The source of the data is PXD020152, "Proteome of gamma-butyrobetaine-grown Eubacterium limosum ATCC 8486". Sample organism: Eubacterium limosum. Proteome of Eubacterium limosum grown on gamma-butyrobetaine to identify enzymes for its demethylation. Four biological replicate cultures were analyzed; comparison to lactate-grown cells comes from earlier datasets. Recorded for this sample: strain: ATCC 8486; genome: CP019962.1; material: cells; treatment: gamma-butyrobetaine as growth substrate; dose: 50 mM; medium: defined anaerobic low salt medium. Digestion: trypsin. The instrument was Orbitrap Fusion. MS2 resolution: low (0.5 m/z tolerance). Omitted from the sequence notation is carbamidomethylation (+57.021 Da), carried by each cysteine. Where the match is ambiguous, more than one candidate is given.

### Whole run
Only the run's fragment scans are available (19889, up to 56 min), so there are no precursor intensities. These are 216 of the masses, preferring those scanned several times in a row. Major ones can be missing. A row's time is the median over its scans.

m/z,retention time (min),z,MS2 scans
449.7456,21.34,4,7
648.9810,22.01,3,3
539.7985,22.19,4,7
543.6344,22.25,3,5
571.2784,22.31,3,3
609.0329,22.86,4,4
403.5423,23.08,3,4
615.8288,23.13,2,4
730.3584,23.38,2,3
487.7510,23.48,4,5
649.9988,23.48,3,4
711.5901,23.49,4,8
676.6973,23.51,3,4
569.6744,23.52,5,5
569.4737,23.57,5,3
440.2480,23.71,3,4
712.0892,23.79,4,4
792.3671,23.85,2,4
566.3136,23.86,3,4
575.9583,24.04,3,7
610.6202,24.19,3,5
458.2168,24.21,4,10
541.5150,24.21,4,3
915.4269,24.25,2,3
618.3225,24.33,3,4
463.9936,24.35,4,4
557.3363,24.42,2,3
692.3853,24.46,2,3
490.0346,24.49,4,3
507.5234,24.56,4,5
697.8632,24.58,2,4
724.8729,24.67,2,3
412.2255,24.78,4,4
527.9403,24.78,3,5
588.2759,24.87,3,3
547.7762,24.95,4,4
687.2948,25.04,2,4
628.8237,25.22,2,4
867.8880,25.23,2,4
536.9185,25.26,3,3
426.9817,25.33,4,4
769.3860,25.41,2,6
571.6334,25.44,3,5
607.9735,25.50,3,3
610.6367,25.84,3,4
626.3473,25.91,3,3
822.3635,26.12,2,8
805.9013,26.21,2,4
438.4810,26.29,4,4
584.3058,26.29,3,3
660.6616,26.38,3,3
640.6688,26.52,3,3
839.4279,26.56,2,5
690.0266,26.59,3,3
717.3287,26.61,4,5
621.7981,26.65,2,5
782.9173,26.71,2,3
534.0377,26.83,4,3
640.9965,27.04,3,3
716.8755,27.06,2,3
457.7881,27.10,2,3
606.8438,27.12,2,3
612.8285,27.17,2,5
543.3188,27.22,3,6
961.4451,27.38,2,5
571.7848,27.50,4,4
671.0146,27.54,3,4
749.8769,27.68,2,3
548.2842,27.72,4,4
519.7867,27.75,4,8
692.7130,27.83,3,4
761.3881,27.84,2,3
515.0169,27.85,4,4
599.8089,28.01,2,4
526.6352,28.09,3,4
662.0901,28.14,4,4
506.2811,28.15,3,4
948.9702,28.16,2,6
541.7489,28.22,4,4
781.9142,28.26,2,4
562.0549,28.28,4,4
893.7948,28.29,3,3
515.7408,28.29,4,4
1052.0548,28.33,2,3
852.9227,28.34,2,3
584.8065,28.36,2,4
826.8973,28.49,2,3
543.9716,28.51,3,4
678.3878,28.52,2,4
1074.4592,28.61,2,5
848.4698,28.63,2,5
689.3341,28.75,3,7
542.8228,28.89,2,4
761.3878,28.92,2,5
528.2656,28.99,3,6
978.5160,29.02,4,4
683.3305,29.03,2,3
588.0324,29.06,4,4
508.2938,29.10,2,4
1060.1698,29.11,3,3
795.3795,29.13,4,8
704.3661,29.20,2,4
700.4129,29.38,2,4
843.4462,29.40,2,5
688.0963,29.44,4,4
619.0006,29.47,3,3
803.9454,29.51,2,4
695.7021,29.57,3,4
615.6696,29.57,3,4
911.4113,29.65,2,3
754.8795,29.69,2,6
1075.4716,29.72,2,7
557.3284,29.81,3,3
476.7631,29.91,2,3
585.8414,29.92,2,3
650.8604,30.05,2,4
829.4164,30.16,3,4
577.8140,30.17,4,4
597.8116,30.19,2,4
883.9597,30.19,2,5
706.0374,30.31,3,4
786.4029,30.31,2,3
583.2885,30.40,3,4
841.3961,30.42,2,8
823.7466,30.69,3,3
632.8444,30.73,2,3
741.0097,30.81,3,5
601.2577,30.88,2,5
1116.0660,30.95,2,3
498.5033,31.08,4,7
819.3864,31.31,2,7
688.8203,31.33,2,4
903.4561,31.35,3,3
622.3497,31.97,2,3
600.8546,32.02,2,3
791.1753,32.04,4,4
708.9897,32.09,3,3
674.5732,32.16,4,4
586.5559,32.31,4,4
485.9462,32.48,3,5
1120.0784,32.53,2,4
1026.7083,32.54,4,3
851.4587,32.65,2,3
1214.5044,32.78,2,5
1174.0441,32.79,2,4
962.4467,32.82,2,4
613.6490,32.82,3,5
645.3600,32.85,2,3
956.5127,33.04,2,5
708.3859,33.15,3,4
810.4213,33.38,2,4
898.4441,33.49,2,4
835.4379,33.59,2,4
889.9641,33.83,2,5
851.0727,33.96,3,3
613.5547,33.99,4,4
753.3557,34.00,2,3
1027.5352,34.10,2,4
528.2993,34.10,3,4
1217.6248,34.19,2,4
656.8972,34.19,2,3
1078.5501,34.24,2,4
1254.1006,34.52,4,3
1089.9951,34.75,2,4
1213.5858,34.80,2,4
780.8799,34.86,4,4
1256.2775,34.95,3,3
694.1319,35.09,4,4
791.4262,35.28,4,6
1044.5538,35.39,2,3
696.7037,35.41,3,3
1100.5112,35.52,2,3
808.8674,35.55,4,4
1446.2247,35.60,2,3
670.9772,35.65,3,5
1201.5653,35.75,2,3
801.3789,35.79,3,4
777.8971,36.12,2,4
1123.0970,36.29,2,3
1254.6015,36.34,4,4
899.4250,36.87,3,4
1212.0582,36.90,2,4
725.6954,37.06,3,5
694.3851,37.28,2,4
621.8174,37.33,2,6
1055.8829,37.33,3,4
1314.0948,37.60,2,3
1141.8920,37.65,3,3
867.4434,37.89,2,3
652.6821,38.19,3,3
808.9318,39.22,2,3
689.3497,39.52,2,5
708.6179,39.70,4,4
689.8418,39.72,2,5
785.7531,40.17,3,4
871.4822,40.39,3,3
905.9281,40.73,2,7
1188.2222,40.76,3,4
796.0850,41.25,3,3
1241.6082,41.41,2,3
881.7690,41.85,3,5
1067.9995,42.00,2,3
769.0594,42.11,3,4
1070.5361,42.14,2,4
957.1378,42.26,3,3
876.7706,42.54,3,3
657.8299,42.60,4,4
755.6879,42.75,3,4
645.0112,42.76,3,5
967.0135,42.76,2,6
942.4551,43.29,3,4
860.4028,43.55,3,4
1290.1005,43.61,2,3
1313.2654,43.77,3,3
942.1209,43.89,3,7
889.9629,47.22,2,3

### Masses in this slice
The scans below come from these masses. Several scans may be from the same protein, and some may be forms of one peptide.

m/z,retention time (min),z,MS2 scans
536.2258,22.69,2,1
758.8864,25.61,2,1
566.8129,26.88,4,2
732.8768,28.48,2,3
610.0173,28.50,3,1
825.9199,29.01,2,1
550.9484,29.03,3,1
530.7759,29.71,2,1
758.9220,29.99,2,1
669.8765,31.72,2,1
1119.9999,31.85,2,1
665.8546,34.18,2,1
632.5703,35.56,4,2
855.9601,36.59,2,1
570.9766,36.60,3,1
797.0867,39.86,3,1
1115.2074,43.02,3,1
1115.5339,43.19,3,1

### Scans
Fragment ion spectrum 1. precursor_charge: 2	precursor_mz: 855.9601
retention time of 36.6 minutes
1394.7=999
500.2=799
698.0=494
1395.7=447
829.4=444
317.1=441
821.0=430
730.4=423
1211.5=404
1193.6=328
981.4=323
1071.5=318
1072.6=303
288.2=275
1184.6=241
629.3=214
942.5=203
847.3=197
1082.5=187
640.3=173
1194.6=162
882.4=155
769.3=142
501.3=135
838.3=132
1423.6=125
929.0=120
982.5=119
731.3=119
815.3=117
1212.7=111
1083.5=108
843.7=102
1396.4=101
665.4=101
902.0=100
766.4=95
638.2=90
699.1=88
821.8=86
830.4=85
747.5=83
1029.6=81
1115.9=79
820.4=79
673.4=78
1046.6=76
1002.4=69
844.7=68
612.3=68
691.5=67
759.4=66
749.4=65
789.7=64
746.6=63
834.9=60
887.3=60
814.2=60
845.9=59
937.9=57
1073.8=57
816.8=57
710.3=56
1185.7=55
Explained peaks:
288.2: y(2)
317.1: b(3)
500.2: y(4)
501.3: y(4) isotope
629.3: y(5)
640.3: b(6)
698.0: y(12) 2+
730.4: y(6)
731.3: y(6) isotope
747.5: y(13) 2+
769.3: b(7)
829.4: y(7)
830.4: y(7) isotope
882.4: b(8)
942.5: y(8)
981.4: b(9)
982.5: b(9) isotope
1071.5: y(9)
1082.5: b(10)
1083.5: b(10) isotope
1184.6: y(10)
1185.7: y(10) isotope
1193.6: b(11)-H2O
1194.6: b(11)-H2O isotope
1211.5: b(11)
1212.7: b(11) isotope
1394.7: y(12)
1395.7: y(12) isotope
1423.6: b(13)
First choice: CGVPLIEIVTEPDIR - very high

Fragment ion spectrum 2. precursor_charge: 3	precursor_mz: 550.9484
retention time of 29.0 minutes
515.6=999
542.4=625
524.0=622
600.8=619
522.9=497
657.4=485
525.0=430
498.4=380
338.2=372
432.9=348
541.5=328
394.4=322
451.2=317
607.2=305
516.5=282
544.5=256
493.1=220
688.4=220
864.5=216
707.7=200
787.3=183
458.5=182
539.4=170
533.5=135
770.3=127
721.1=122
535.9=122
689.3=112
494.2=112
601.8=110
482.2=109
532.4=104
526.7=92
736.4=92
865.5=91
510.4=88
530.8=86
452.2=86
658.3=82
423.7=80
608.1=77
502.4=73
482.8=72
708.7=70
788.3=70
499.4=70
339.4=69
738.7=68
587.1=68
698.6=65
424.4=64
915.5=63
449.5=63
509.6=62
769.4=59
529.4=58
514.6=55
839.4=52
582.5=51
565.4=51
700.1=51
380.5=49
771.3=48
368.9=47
Explained peaks:
338.2: y(2)
394.4: b(7) 2+
432.9: y(7) 2+
451.2: y(3)
452.2: y(3) isotope
458.5: b(8) 2+
482.2: y(8) 2+
522.9: b(9) 2+
542.4: b(10)-H2O 2+
600.8: b(11) 2+
607.2: y(5)
608.1: y(5) isotope
657.4: b(12) 2+
688.4: b(6)
689.3: b(6) isotope
736.4: y(6)
769.4: b(7)-H2O
787.3: b(7)
788.3: b(7) isotope
864.5: y(7)
865.5: y(7) isotope
915.5: b(8)
First choice: TACQNLVQEGVLYR - high

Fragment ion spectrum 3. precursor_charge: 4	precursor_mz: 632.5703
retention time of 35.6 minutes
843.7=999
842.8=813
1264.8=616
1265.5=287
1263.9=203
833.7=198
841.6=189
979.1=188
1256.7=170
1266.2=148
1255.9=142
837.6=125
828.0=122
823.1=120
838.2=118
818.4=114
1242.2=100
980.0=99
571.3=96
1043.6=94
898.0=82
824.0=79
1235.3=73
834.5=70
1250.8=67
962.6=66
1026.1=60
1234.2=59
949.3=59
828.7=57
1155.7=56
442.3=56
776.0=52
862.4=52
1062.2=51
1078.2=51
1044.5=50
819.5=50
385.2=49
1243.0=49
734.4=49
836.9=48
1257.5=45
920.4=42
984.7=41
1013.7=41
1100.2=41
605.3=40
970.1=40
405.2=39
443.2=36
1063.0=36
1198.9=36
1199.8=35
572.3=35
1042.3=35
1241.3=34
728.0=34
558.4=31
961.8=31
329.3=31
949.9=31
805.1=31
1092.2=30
Explained peaks: none made
First choice: none found

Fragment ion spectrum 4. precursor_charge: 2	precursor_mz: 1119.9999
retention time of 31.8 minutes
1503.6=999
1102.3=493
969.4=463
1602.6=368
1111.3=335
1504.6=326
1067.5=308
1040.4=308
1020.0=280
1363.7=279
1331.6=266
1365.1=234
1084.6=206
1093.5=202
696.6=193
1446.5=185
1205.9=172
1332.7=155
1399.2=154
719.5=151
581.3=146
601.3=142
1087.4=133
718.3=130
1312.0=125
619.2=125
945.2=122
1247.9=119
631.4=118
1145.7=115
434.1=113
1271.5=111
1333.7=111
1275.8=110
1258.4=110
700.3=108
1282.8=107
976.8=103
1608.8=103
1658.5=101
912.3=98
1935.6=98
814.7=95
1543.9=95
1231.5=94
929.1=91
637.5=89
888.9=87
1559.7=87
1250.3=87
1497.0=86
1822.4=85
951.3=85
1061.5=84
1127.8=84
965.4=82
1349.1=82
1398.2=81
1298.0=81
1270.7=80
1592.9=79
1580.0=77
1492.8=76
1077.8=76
Explained peaks:
434.1: y(4)
581.3: y(5)
619.2: b(6)-H2O
718.3: b(7)-H2O
951.3: y(8)-H2O
965.4: b(10)
969.4: y(8)
1020.0: y(19) 2+
1040.4: y(9)
1093.5: y(10)-H2O
1270.7: b(13)
1331.6: y(12)
1332.7: y(12) isotope
1446.5: y(13)
1503.6: y(14)
1504.6: y(14) isotope
1602.6: y(15)
1658.5: b(16)
First choice: VTTDGYVGDGYAACIDFETGK - very high

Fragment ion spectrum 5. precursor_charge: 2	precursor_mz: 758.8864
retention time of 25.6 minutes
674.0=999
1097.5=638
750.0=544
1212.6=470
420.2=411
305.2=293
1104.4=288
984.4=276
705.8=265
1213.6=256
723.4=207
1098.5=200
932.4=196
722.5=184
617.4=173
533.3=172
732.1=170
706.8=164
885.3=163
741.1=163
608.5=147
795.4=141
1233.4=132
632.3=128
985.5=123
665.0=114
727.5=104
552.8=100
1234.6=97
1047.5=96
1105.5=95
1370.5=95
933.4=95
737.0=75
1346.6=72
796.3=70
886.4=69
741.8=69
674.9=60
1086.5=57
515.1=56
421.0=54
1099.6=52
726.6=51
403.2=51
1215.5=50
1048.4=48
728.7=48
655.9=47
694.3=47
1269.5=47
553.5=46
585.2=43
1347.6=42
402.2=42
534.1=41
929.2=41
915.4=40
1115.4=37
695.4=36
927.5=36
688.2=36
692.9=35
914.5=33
Explained peaks: none made
First choice: no reliable match

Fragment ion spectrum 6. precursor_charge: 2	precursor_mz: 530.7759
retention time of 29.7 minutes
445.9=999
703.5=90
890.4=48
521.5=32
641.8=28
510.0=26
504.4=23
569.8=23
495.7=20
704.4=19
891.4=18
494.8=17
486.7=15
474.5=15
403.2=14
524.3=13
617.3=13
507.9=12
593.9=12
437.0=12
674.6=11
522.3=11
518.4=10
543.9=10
Explained peaks:
445.9: y(7) 2+
510.0: b(5)
521.5: precursor-H2O 2+
890.4: y(7)
891.4: y(7) isotope
First choice: GIPEINFDR - high

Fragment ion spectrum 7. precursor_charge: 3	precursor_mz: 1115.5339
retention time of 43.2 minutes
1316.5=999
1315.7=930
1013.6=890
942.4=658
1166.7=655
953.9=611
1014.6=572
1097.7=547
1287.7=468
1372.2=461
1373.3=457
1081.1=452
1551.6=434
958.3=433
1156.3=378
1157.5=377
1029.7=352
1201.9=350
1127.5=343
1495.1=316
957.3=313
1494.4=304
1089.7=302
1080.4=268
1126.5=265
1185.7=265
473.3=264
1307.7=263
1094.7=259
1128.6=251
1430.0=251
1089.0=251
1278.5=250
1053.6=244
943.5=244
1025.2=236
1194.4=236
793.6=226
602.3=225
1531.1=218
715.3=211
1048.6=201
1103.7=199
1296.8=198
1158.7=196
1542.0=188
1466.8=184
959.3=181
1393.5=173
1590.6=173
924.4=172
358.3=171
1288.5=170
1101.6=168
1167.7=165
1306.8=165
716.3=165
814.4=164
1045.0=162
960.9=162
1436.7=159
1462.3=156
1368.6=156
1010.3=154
Explained peaks:
358.3: y(3) or y(6) 2+
473.3: y(4)
602.3: y(5)
715.3: y(6)
814.4: y(7)
924.4: y(8)-H2O
942.4: y(8)
943.5: y(8) isotope
957.3: b(8)
960.9: b(17) 2+
1010.3: b(9)-H2O
1013.6: y(9)
1014.6: y(9) isotope
1025.2: b(18) 2+
1029.7: y(19) 2+
1053.6: b(19) 2+
1126.5: y(10)
1156.3: b(10)
1166.7: b(21) 2+
1185.7: y(22)-H2O 2+
1194.4: y(22) 2+
1201.9: b(22) 2+
1278.5: y(23)-H2O 2+ or y(12)-H2O
1287.7: y(23) 2+ or b(11)
1296.8: y(12)
1306.8: b(24)-H2O 2+
1315.7: b(24) 2+
1372.2: b(25) 2+
1436.7: b(26) 2+
1466.8: y(26) 2+
1494.4: b(27) 2+
1531.1: y(27) 2+
1551.6: b(28) 2+
1590.6: b(14)
First choice: AIVEEN[+0.9840]NWAQMSDTSELEGIIAQVIEDNPK - low / AIVEENN[+0.9840]WAQMSDTSELEGIIAQVIEDNPK - low
Positional isomers that this scan does not fully resolve.

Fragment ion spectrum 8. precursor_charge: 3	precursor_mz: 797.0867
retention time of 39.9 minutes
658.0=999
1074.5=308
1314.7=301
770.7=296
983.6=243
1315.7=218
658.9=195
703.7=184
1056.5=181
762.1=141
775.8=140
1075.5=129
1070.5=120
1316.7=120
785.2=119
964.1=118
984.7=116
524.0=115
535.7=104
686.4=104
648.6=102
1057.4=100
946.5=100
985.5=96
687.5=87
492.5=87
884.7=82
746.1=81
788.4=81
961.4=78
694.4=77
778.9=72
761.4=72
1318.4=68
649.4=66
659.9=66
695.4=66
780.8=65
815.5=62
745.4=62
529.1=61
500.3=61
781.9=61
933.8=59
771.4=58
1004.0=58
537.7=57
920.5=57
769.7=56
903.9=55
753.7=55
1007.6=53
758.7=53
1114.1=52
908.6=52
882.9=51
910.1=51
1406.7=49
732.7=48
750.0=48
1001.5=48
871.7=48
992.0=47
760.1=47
Explained peaks:
492.5: y(9) 2+
500.3: b(4)
535.7: y(10) 2+
537.7: b(9) 2+
658.0: y(12) 2+
686.4: y(6)
703.7: b(12) 2+
771.4: y(14) 2+
815.5: y(7)
908.6: b(16) 2+
961.4: b(8)
983.6: y(9)
984.7: y(9) isotope
1001.5: y(18) 2+
1070.5: y(10)
1074.5: b(9)
1075.5: b(9) isotope
1314.7: y(12)
1315.7: y(12) isotope
First choice: EKELSMENIPFSPAELAELLK isolated at M+1 - very high

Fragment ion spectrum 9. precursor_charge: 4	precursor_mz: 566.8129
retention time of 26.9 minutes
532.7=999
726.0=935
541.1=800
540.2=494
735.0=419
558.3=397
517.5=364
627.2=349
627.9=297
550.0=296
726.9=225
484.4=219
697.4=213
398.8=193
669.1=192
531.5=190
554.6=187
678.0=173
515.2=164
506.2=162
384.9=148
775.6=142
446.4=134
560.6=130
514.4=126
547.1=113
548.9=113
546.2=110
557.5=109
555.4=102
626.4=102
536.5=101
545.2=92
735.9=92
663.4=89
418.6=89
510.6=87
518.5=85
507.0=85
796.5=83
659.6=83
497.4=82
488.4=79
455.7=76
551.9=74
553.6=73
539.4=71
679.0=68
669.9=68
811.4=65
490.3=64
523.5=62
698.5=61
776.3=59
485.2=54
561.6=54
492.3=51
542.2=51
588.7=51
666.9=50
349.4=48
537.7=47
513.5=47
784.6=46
Explained peaks:
398.8: b(8) 2+
626.4: b(6)
627.2: y(13) 2+
678.0: y(14) 2+
697.4: b(7)
698.5: b(7) isotope
735.0: y(15) 2+
784.6: y(16) 2+
796.5: b(8)
First choice: LKEIAAAVNTPLVLHGGSSSGDK - high

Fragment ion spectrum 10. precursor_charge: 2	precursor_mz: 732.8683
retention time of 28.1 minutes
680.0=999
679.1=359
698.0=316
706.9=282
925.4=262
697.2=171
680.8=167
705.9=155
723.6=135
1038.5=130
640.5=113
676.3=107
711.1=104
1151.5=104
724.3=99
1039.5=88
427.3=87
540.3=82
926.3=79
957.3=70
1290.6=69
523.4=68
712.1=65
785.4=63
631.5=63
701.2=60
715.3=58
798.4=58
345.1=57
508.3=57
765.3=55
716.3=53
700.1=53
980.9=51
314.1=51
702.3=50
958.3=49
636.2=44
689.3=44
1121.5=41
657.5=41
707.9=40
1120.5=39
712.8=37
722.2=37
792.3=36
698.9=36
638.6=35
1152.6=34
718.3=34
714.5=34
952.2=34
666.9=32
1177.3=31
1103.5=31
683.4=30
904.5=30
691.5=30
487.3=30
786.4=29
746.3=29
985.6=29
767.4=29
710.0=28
Explained peaks:
314.1: b(3)
345.1: y(3)
427.3: b(4)
508.3: y(4)
523.4: b(5)-NH3
540.3: b(5)
636.2: y(5)
640.5: y(10) 2+
676.3: y(11) 2+
765.3: y(6)
925.4: y(7)
926.3: y(7) isotope
957.3: b(8)
958.3: b(8) isotope
1038.5: y(8)
1039.5: y(8) isotope
1103.5: b(9)-NH3
1120.5: b(9)
1151.5: y(9)
1152.6: y(9) isotope
1290.6: b(11)
First choice: NAQLICEQYGIR - very high

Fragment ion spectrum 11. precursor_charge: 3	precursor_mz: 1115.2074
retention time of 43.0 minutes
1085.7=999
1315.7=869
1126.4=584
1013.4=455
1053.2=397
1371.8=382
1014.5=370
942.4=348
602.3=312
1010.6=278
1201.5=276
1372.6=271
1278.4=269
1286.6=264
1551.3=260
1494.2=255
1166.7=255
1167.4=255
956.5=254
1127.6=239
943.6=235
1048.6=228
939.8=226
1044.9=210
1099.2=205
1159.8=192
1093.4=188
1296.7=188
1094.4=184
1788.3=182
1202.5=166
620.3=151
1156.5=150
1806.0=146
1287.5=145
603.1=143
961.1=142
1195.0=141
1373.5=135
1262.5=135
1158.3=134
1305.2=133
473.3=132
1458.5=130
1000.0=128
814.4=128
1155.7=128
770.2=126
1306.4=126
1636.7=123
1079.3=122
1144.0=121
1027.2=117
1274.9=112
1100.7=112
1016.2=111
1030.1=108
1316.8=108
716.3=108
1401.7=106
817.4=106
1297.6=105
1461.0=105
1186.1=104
Explained peaks:
473.3: y(4)
602.3: y(5)
620.3: y(11) 2+
770.2: b(7) or y(14) 2+
814.4: y(7)
942.4: y(8)
943.6: y(8) isotope
956.5: b(8)
1013.4: y(9)
1014.5: y(9) isotope
1053.2: b(19) 2+
1100.7: b(20)-H2O 2+
1126.4: y(10)
1127.6: y(10) isotope
1155.7: b(10)
1195.0: y(22) 2+
1201.5: b(22) 2+
1286.6: b(11)
1287.5: b(11) isotope
1296.7: y(12)
1297.6: y(12) isotope
1371.8: b(25) 2+
1401.7: y(25) 2+
1636.7: y(29) 2+
First choice: AIVEENNWAQMSDTSELEGIIAQVIEDNPK - very high

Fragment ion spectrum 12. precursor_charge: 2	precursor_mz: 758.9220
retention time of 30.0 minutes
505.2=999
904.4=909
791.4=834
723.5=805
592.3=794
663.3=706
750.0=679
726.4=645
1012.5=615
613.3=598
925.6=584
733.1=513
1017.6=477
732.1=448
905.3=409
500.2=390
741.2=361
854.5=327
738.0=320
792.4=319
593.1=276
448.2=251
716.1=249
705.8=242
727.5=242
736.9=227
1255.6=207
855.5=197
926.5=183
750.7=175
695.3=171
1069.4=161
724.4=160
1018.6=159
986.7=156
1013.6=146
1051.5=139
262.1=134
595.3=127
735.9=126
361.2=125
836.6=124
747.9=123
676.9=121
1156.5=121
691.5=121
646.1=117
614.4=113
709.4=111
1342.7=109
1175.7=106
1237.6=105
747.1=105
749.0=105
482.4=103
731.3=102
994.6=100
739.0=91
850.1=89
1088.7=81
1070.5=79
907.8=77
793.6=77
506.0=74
Explained peaks:
262.1: y(2)
361.2: y(3)
448.2: y(4)
482.4: b(5)-H2O
500.2: b(5)
505.2: y(5)
592.3: y(6)
593.1: y(6) isotope
595.3: b(6)-H2O
613.3: b(6)
614.4: b(6) isotope
646.1: y(13) 2+
663.3: y(7)
726.4: b(7)
727.5: b(7) isotope
750.0: precursor-H2O 2+
791.4: y(8)
792.4: y(8) isotope
854.5: b(8)
855.5: b(8) isotope
904.4: y(9)
905.3: y(9) isotope
925.6: b(9)
926.5: b(9) isotope
994.6: b(10)-H2O
1012.5: b(10)
1013.6: b(10) isotope
1017.6: y(10)
1018.6: y(10) isotope
1051.5: b(11)-H2O
1069.4: b(11)
1088.7: y(11)
1156.5: b(12)
1175.7: y(12)
1237.6: b(13)-H2O
1255.6: b(13)
1342.7: b(14)
First choice: LLDSAIIQASGSVSR - very high

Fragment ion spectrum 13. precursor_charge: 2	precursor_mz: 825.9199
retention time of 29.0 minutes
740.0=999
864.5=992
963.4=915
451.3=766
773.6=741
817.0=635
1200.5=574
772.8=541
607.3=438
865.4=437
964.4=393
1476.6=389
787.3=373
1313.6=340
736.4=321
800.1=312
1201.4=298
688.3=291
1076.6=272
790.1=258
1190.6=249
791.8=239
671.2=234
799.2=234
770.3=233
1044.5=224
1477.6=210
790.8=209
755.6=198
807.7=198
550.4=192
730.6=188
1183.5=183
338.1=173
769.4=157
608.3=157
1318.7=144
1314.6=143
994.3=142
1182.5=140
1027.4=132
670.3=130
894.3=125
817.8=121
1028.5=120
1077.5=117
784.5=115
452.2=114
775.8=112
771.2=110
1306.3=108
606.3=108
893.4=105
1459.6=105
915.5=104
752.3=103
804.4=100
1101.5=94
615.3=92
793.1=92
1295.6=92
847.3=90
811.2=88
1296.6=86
Same neutral mass as scan 2, in a different charge state and at about the same time. The peaks in common include scan 2's b(6), b(7), b(8), y(2), y(3), y(5), y(6) and y(7).
Explained peaks:
338.1: y(2)
451.3: y(3)
452.2: y(3) isotope
550.4: y(4)
607.3: y(5)
608.3: y(5) isotope
670.3: b(6)-H2O
671.2: b(6)-NH3
688.3: b(6)
736.4: y(6)
740.0: y(12) 2+
770.3: b(7)-NH3
771.2: b(7)-NH3 isotope
787.3: b(7)
817.0: precursor-H2O 2+
864.5: y(7)
865.4: y(7) isotope
915.5: b(8)
963.4: y(8)
964.4: y(8) isotope
1027.4: b(9)-NH3
1044.5: b(9)
1076.6: y(9)
1077.5: y(9) isotope
1101.5: b(10)
1182.5: b(11)-H2O
1183.5: b(11)-NH3
1190.6: y(10)
1200.5: b(11)
1201.4: b(11) isotope
1295.6: b(12)-H2O
1313.6: b(12)
1314.6: b(12) isotope
1318.7: y(11)
1459.6: b(13)-NH3
1476.6: b(13)
1477.6: b(13) isotope
First choice: TACQNLVQEGVLYR - very high

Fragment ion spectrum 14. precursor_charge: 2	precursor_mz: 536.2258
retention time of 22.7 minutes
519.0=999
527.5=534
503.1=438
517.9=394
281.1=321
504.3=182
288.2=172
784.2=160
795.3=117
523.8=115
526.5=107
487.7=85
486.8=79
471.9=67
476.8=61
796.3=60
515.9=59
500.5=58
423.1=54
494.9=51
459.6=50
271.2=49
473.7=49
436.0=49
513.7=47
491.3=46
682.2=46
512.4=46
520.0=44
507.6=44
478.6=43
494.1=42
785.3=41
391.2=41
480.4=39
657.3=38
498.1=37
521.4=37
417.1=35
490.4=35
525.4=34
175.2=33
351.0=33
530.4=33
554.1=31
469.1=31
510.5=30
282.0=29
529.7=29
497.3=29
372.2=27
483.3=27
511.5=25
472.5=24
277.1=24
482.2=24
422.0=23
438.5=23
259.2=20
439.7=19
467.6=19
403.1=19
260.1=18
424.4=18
Explained peaks:
175.2: y(1)
277.1: b(2)
288.2: y(2)
391.2: b(3)
517.9: y(4)
527.5: precursor-H2O 2+
554.1: b(4)
784.2: b(6)
785.3: b(6) isotope
795.3: y(6)
796.3: y(6) isotope
First choice: M[+15.9949]ENYDDIR - very high

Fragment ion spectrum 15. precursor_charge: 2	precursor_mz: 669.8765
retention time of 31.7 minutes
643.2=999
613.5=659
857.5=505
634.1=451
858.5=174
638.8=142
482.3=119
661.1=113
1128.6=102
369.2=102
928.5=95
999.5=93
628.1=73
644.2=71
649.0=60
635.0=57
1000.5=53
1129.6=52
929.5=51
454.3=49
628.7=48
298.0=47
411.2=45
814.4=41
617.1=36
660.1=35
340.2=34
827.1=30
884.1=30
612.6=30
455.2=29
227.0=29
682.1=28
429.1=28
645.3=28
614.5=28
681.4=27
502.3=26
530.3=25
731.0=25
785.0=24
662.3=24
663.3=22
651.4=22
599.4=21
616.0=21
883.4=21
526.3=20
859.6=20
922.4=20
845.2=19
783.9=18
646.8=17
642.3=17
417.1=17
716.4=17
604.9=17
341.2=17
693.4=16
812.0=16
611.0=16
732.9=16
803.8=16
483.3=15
Explained peaks:
340.2: b(3)
411.2: b(4)
454.3: a(5)
482.3: b(5)
483.3: b(5) isotope
530.3: y(4)
613.5: y(11) 2+
661.1: precursor-H2O 2+
857.5: y(7)
858.5: y(7) isotope
928.5: y(8)
929.5: y(8) isotope
999.5: y(9)
1000.5: y(9) isotope
1128.6: y(10)
1129.6: y(10) isotope
First choice: IPEAAPVMLIER - very high

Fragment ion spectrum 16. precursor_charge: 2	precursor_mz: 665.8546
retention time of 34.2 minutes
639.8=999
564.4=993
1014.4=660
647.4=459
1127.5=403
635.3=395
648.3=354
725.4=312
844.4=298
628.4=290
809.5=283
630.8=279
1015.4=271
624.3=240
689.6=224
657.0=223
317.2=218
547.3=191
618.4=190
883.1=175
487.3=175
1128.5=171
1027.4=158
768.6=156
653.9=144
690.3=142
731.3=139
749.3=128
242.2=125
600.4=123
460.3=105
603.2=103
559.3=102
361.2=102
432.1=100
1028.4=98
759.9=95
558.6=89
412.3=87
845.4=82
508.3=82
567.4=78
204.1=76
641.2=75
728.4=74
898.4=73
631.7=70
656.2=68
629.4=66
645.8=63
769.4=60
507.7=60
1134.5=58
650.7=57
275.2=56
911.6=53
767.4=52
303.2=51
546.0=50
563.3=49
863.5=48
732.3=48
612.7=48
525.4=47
Explained peaks:
204.1: y(2)
317.2: y(3)
412.3: y(4)-H2O
487.3: y(5)
600.4: y(6)
603.2: b(5)
657.0: precursor-H2O 2+
728.4: y(7)
731.3: b(6)
732.3: b(6) isotope
844.4: b(7)
845.4: b(7) isotope
1014.4: b(9)
1015.4: b(9) isotope
1127.5: b(10)
1128.5: b(10) isotope
1134.5: y(10)
First choice: VPNYEQIGLLQG - very high

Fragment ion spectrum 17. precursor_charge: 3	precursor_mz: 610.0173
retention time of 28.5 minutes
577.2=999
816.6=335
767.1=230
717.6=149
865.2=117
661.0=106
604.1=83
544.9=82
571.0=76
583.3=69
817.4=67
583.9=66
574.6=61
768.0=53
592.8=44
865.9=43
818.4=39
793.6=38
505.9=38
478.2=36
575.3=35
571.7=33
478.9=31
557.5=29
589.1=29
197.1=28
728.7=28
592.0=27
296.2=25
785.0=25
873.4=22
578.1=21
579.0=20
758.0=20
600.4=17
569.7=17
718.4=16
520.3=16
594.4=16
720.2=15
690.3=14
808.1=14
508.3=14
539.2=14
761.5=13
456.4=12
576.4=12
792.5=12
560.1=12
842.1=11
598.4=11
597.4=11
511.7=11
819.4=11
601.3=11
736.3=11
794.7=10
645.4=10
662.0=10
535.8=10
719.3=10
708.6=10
Explained peaks:
197.1: b(2)
296.2: b(3)
478.2: y(9) 2+
544.9: y(15) 3+
577.2: y(16) 3+
604.1: precursor-H2O 3+
661.0: y(12) 2+
717.6: y(13) 2+
728.7: b(14) 2+
767.1: y(14) 2+
785.0: b(15) 2+
816.6: y(15) 2+
865.2: y(16) 2+
873.4: b(8)
First choice: VPVVLHLDHGATSELIK - very high

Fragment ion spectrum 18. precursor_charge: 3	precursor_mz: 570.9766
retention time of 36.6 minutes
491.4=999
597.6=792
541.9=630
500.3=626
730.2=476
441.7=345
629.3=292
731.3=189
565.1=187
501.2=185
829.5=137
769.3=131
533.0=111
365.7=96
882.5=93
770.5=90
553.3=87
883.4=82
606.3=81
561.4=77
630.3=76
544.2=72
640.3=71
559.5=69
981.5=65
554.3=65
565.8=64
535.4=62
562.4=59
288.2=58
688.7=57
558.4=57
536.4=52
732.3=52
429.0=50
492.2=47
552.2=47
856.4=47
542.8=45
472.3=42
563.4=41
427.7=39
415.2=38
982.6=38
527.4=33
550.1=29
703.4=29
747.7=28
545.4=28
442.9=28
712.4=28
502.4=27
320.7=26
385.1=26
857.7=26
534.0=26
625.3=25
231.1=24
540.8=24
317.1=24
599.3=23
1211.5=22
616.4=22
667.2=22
The same neutral mass as scan 1, in a different charge state and at about the same time. The peaks in common include scan 1's b(7), b(8), b(9), y(2), y(4), y(5), y(6) and y(7).
Explained peaks:
288.2: y(2)
317.1: b(3)
365.7: y(6) 2+
415.2: y(7) 2+
441.7: b(8) 2+
491.4: b(9) 2+
500.3: y(4)
501.2: y(4) isotope
533.0: b(10)-H2O 2+
541.9: b(10) 2+
565.1: precursor-H2O 3+
597.6: b(11)-H2O 2+
606.3: b(11) 2+
629.3: y(5)
630.3: y(5) isotope
640.3: b(6)
703.4: b(13)-H2O 2+
730.2: y(6)
731.3: y(6) isotope
769.3: b(7)
829.5: y(7)
882.5: b(8)
981.5: b(9)
982.6: b(9) isotope
First choice: CGVPLIEIVTEPDIR - very high

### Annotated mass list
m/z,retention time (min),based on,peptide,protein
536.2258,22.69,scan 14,M[+15.9949]ENYDDIR,Uncharacterized protein (A0ABT5UMI0)
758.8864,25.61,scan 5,unassigned,-
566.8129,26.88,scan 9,LKEIAAAVNTPLVLHGGSSSGDK,Class II fructose-bisphosphate aldolase (A0ABT5UMJ7)
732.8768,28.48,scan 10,NAQLICEQYGIR,Uncharacterized protein (A0AAC9QUQ9)
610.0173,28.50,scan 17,VPVVLHLDHGATSELIK,Class II fructose-bisphosphate aldolase (A0ABT5UMJ7)
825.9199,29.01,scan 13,TACQNLVQEGVLYR,Transcriptional regulator (A0AAC9QTA3)
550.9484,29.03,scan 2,TACQNLVQEGVLYR,Transcriptional regulator (A0AAC9QTA3)
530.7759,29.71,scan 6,GIPEINFDR,Class II fructose-bisphosphate aldolase (A0ABT5UMJ7)
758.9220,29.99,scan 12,LLDSAIIQASGSVSR,Transcriptional regulator (A0AAC9QTA3)
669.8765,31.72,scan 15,IPEAAPVMLIER,Transcriptional regulator (A0AAC9QTA3)
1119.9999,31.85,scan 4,VTTDGYVGDGYAACIDFETGK,Uncharacterized protein (A0ABT5UMI0)
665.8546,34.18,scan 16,VPNYEQIGLLQG,Uncharacterized protein (A0AAC9QUQ9)
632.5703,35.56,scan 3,unassigned,-
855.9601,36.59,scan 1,CGVPLIEIVTEPDIR,gatB
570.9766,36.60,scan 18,CGVPLIEIVTEPDIR,gatB
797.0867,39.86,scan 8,EKELSMENIPFSPAELAELLK isolated at M+1,gatB
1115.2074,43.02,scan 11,AIVEENNWAQMSDTSELEGIIAQVIEDNPK,gatB
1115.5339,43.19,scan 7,AIVEEN[+0.9840]NWAQMSDTSELEGIIAQVIEDNPK (site uncertain),gatB

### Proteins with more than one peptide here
- Scans 1, 7, 8, 11 and 18: 3 peptides of Aspartyl/glutamyl-tRNA(Asn/Gln) amidotransferase subunit B (gatB, A0AAC9QV56). These scans cover residues 145-159, 355-375 and 403-432 of its 479 residues.
- Scans 2, 12, 13 and 15: 3 peptides of Transcriptional regulator (B2M23_07000, A0AAC9QTA3). These scans cover residues 54-67, 105-119 and 123-134 of its 244 residues.
- Scans 4 and 14: 2 peptides of Uncharacterized protein (PTZ04_07500, A0ABT5UMI0). These scans cover residues 1-8 and 12-32 of its 125 residues.
- Scans 6, 9 and 17: 3 peptides of Class II fructose-bisphosphate aldolase (PTZ04_06885, A0ABT5UMJ7). These scans cover residues 75-91 and 185-216 of its 280 residues.
- Scans 10 and 16: 2 peptides of Uncharacterized protein (B2M23_11185, A0AAC9QUQ9). These scans cover residues 142-153 and 161-172 of its 172 residues.